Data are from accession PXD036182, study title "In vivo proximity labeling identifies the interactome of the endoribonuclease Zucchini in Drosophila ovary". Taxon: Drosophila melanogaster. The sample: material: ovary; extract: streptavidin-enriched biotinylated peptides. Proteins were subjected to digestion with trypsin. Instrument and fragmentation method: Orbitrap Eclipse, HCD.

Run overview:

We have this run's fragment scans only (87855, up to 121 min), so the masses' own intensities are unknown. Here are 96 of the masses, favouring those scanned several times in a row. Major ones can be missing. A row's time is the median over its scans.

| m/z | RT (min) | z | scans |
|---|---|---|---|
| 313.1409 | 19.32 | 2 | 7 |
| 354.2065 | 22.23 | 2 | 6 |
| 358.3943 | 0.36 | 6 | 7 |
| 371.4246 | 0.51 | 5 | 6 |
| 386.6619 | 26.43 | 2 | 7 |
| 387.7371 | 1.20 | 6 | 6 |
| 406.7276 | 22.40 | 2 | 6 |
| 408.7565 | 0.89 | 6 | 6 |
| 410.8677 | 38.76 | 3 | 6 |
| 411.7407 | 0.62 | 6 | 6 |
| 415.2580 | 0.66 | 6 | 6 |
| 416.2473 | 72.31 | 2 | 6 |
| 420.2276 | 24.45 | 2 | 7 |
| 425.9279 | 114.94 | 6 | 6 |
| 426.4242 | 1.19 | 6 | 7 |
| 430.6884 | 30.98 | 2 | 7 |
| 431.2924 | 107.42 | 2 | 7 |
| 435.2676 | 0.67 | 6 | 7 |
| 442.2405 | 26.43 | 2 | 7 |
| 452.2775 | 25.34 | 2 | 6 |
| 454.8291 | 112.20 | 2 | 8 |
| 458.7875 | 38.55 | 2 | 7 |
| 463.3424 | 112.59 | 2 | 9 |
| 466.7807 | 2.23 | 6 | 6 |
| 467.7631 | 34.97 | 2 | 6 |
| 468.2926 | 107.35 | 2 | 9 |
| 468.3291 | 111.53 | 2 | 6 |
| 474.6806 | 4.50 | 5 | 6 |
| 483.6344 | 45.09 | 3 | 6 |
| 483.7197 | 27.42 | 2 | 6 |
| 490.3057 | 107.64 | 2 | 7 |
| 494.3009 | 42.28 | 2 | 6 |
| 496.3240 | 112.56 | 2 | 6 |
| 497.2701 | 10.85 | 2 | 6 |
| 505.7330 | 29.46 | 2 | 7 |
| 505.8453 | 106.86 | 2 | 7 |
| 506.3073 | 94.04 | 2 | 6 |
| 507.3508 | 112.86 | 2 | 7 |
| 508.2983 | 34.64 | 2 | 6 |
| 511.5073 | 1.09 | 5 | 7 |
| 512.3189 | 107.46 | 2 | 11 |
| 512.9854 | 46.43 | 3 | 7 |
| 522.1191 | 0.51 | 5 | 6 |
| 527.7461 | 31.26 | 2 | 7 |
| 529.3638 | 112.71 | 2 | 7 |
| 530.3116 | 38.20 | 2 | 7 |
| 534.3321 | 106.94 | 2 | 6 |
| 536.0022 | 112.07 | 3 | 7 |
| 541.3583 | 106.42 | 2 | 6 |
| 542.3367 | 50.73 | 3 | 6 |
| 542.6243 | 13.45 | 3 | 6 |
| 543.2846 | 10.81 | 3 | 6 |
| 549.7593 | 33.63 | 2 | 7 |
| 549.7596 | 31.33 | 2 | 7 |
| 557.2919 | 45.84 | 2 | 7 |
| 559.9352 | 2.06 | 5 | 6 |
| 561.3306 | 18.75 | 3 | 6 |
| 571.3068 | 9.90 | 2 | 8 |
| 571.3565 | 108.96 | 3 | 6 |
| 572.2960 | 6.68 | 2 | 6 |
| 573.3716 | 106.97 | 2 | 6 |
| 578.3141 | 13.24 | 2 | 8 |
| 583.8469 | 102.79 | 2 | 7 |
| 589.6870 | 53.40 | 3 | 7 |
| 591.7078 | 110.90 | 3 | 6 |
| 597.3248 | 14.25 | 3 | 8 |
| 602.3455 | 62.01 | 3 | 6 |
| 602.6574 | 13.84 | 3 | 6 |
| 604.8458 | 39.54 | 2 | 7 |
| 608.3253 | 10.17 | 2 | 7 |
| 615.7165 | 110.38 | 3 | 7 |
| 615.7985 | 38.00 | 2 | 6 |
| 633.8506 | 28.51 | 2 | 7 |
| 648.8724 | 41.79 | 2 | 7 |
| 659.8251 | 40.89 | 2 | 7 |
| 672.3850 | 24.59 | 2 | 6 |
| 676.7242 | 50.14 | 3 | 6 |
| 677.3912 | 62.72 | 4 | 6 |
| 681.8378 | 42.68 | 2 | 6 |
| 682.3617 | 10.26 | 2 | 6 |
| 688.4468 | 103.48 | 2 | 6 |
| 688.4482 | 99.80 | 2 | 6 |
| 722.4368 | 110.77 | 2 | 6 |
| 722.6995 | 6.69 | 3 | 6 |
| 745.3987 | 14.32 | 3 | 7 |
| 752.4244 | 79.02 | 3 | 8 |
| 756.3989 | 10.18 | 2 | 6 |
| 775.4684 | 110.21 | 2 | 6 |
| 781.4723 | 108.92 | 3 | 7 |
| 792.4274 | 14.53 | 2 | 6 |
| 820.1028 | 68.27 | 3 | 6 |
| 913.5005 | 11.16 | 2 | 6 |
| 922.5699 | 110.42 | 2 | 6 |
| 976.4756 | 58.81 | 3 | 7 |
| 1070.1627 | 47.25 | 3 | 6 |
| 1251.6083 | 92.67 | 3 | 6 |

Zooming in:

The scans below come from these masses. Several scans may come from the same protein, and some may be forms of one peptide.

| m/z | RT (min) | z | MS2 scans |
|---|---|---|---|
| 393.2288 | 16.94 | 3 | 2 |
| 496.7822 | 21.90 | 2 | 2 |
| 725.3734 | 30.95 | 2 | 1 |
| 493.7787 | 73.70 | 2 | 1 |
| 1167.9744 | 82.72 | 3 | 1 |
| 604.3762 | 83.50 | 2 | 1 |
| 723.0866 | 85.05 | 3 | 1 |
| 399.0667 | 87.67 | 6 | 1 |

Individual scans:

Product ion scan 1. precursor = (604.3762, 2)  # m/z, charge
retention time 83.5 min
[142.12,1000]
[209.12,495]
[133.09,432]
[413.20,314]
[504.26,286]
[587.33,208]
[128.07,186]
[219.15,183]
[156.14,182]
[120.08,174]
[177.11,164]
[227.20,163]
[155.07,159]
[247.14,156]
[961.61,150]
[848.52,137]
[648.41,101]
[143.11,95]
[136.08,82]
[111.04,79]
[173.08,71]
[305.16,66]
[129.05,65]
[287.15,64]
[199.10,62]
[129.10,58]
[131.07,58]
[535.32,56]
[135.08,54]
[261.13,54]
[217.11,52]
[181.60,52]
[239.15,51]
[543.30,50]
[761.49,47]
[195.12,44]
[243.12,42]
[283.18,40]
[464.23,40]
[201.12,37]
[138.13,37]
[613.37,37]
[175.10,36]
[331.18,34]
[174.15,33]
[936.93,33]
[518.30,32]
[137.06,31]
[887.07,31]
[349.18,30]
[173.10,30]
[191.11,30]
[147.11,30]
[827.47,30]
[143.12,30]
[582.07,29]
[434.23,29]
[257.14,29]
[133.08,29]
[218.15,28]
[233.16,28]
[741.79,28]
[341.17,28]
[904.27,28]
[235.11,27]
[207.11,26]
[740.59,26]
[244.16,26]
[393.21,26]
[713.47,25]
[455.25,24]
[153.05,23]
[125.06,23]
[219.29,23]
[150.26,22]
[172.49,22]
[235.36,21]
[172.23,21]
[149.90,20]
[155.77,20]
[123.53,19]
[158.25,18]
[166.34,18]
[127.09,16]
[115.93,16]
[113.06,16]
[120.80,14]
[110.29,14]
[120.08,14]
What each peak is:
mz,ion
120.08,F immonium
129.10,y1-H2O
147.11,y1
201.12,y2-NH3
218.15,y2
219.15,a2
247.14,b2
518.30,y5-NH3
535.32,y5
648.41,y6
761.49,y7
848.52,y8
961.61,y9
ID: VFLSLLGFIAK
Certainty: secure
Source protein: Transport and Golgi organization protein 6 (Tango6, Q9VJ29)

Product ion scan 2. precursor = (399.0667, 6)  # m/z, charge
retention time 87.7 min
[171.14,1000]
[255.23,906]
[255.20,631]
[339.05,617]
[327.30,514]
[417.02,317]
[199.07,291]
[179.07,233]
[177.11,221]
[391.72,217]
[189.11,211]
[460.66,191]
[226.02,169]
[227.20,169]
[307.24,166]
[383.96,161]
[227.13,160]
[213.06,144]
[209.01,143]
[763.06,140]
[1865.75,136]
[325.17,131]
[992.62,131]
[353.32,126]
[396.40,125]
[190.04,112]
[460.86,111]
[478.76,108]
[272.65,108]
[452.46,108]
What each peak is: nothing assigned
ID: no peptide assigned

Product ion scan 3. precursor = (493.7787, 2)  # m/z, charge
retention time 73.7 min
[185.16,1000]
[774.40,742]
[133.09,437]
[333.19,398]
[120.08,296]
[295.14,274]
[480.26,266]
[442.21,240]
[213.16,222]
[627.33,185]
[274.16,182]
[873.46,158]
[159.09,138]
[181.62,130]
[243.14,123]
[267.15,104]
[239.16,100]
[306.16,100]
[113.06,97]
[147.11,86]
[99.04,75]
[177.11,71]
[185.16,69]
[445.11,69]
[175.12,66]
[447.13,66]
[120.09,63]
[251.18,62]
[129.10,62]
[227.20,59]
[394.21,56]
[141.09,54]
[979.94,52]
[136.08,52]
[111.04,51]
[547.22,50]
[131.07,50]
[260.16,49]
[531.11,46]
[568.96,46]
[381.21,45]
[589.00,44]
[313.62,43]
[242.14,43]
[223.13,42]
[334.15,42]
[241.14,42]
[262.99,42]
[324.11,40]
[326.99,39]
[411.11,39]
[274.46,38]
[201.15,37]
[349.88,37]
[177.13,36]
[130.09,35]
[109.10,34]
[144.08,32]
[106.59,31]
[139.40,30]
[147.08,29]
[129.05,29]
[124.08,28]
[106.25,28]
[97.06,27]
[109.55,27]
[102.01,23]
What each peak is:
mz,ion
120.08,F immonium
129.10,y1-H2O
130.09,y1-NH3
147.11,y1
159.09,W immonium
185.16,a2
213.16,b2
267.15,FF-CO internal
295.14,FF internal
306.16,FW-CO internal
333.19,y2
334.15,FW internal
394.21,VFF internal
442.21,FFF internal
480.26,y3
627.33,y4
774.40,y5
873.46,y6
ID: LVFFFWK
Certainty: secure
Source protein: Vacuolar protein sorting-associated protein 39 homolog (Vps39, Q9VEA2)

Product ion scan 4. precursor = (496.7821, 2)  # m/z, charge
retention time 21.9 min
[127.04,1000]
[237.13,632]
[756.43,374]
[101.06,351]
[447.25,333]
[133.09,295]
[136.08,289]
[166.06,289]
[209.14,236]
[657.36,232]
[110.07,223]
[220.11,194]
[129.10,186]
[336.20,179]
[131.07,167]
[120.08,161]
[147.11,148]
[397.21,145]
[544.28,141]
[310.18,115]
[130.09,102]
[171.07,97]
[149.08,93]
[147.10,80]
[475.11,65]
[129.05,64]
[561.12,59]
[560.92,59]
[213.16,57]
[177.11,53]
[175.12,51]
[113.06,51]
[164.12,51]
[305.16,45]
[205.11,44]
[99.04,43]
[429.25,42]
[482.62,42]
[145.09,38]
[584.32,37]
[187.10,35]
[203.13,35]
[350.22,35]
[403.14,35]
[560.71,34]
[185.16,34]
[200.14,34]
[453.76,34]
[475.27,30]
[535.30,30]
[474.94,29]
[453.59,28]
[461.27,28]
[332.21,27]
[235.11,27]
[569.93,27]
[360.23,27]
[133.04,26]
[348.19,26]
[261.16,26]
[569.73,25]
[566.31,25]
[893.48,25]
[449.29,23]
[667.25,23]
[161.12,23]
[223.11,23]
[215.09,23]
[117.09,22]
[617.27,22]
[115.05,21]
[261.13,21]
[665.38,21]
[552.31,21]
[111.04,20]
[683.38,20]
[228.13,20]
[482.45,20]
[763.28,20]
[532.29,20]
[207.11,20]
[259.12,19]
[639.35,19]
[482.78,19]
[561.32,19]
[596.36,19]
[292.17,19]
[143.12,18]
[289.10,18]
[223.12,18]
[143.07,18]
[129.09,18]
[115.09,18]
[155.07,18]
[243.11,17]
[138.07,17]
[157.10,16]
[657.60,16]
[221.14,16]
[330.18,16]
What each peak is:
mz,ion
110.07,H immonium
120.08,F immonium
129.10,y1-H2O
130.09,y1-NH3
136.08,Y immonium
147.11,y1
185.16,VI-CO internal
207.11,FS-CO internal
209.14,a2
213.16,VI internal
235.11,FS internal
237.13,b2
261.16,IF internal
292.17,y2-H2O
310.18,y2
330.18,IFS-H2O internal
336.20,b3
348.19,IFS internal
350.22,HVI internal
360.23,VIF internal
397.21,y3
447.25,y7^2+
449.29,b4
544.28,y4
596.36,b5
639.35,y5-H2O
657.36,y5
665.38,b6-H2O
683.38,b6
756.43,y6
893.48,y7
ID: VHVIFSYK
Certainty: secure
Source protein: Calreticulin (Calr, P29413)

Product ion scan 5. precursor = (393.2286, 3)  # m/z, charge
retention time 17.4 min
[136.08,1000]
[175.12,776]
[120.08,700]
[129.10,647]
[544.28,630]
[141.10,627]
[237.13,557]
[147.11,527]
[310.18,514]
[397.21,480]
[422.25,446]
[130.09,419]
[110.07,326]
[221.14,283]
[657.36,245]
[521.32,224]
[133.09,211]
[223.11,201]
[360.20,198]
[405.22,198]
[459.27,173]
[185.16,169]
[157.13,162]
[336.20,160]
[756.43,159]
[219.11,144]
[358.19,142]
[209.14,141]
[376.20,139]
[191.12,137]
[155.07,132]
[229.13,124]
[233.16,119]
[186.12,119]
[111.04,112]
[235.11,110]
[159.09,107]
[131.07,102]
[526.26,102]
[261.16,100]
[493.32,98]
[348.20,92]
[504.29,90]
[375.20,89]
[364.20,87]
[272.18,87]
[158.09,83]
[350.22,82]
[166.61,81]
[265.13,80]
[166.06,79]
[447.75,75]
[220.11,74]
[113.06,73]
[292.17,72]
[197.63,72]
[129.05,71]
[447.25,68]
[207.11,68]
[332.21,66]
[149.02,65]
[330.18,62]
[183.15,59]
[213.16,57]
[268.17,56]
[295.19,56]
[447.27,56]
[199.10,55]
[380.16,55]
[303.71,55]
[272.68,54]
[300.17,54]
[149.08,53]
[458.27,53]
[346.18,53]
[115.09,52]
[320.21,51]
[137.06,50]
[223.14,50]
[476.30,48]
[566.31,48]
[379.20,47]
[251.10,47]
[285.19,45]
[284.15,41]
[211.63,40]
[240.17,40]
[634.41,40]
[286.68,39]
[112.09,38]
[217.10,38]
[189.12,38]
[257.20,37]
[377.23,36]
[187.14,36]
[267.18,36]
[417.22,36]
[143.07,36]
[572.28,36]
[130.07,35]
Compared with scan 4, the neutral mass is about 185.11 Da heavier. Shared peaks include that scan's y1, y2, y3, y4, y5, y6 and y7^2+. Moved by the same mass: that scan's b2 to 422.25 (b3 here), b3 to 521.32 (b4 here), b4 to 634.41 (b5 here).
What each peak is:
mz,ion
110.07,H immonium
120.08,F immonium
129.10,y1-H2O
130.09,y1-NH3
136.08,Y immonium
147.11,y1
185.16,VI-CO internal
186.12,b1
207.11,FS-CO internal
209.14,VH-CO internal
211.63,b3^2+
213.16,VI internal
217.10,FS-H2O internal
223.11,SY-CO internal
235.11,FS internal
237.13,VH internal
251.10,SY internal
257.20,a2
261.16,b4^2+
267.18,b2-H2O
268.17,b2-NH3
285.19,b2
292.17,y2-H2O
310.18,y2
336.20,VHV internal
350.22,HVI internal
379.20,y3-H2O
397.21,y3
405.22,b3-NH3
422.25,b3
447.25,y7^2+
447.75,y7^2+ isotope
493.32,a4
504.29,b4-NH3
521.32,b4
526.26,y4-H2O
544.28,y4
634.41,b5
657.36,y5
756.43,y6
ID: [Carbamidomethyl]-KVHVIFSYK
Certainty: favoured
Other possibilities: K[Carbamidomethyl]VHVIFSYK (outside chance)
Positional isomers that this scan does not fully resolve.
Source protein: Calreticulin (Calr, P29413)

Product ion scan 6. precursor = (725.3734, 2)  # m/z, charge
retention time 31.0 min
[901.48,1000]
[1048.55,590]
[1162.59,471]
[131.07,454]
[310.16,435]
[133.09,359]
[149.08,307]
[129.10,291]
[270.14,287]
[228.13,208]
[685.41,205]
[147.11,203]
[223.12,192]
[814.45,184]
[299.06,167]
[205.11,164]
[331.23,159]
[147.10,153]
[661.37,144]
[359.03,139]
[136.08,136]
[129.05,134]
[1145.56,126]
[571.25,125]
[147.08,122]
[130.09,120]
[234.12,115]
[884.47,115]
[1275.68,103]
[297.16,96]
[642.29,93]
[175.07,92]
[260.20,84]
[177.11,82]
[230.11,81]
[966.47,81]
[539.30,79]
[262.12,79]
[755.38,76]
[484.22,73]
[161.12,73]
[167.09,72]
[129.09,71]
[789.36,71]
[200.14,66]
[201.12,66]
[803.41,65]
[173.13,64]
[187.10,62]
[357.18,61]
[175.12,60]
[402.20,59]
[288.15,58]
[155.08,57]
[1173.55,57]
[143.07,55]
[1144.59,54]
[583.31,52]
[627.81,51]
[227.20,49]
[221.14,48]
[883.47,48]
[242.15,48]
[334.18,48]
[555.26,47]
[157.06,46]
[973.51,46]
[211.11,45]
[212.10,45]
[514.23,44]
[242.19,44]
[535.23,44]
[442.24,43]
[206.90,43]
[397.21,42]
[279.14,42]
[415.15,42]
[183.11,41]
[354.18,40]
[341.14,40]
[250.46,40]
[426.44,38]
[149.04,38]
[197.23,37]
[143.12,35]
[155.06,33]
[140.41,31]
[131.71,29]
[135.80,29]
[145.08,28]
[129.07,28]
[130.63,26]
What each peak is:
mz,ion
129.10,y1-H2O
130.09,y1-NH3
147.08,a2
147.11,y1
157.06,b2-H2O
175.07,b2
242.19,y2-H2O
260.20,y2
270.14,b3-H2O
288.15,b3
331.23,y3
402.20,b4
442.24,y6-H2O^2+
539.30,K[Biotin]AI internal
555.26,EK[Biotin]A internal
571.25,SEK[Biotin] internal
642.29,SEK[Biotin]A internal
685.41,y4
814.45,y5
883.47,y6-H2O
901.48,y6
1048.55,y7
1145.56,y8-NH3
1162.59,y8
1275.68,y9
ID: SSLNFSEK[Biotin]AIK
Certainty: probable
Source protein: Ubiquitin carboxyl-terminal hydrolase 7 (Usp7, Q9VYQ8)

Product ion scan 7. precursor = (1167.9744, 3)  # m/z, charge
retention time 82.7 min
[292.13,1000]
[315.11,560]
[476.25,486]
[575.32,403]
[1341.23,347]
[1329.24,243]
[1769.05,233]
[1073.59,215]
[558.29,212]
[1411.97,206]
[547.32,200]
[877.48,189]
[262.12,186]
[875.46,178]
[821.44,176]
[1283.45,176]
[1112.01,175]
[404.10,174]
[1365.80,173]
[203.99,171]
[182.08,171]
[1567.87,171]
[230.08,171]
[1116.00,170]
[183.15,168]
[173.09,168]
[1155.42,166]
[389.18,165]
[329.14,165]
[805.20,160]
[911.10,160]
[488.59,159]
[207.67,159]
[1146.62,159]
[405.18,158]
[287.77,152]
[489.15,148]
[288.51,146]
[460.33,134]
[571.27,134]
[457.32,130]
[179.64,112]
What each peak is: nothing assigned
ID: unknown

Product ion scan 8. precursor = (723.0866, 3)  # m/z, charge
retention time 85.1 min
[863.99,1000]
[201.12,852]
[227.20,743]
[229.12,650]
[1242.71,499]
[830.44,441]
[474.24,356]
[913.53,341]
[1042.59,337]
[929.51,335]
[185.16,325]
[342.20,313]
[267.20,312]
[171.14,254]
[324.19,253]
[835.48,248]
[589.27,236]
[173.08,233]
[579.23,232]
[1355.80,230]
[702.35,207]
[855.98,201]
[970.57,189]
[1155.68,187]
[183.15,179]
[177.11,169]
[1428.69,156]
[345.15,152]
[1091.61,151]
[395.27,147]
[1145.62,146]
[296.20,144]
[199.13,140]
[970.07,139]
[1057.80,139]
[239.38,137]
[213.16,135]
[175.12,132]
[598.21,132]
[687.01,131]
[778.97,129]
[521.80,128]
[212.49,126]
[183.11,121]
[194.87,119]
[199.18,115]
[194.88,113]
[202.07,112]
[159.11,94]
What each peak is:
mz,ion
175.12,y1
185.16,VL-CO internal
201.12,a2
213.16,VL internal
229.12,b2
324.19,b3-H2O
342.20,b3
474.24,y5
521.80,y10^2+
589.27,y6
702.35,y7
830.44,y8
835.48,y16^2+
863.99,y17^2+
913.53,y18^2+
929.51,y9
970.07,y19^2+
970.57,y19^2+ isotope
1042.59,y10
1155.68,y11
1242.71,y12
1355.80,y13
ID: EVLVGNSIISLLVKLDGGGQR
Certainty: secure
Source protein: DNA mismatch repair protein spellchecker 1 (spel1, P43248)

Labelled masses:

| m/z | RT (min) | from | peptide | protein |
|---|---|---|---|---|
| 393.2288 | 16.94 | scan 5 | [Carbamidomethyl]-KVHVIFSYK (site uncertain) | Calr |
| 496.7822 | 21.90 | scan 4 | VHVIFSYK | Calr |
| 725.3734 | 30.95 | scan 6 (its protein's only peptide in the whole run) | SSLNFSEK[Biotin]AIK | Usp7 (rests on one peptide) |
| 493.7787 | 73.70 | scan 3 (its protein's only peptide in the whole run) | LVFFFWK | Vps39 (rests on one peptide) |
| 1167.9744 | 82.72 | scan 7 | unassigned | - |
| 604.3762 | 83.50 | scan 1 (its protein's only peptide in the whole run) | VFLSLLGFIAK | Tango6 (rests on one peptide) |
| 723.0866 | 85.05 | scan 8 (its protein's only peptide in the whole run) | EVLVGNSIISLLVKLDGGGQR | spel1 (rests on one peptide) |
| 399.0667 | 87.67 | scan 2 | unassigned | - |

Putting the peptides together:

- Scans 4 and 5: 2 peptides of Calreticulin (Calr, P29413). These scans cover residues 143-151 of its 406 residues.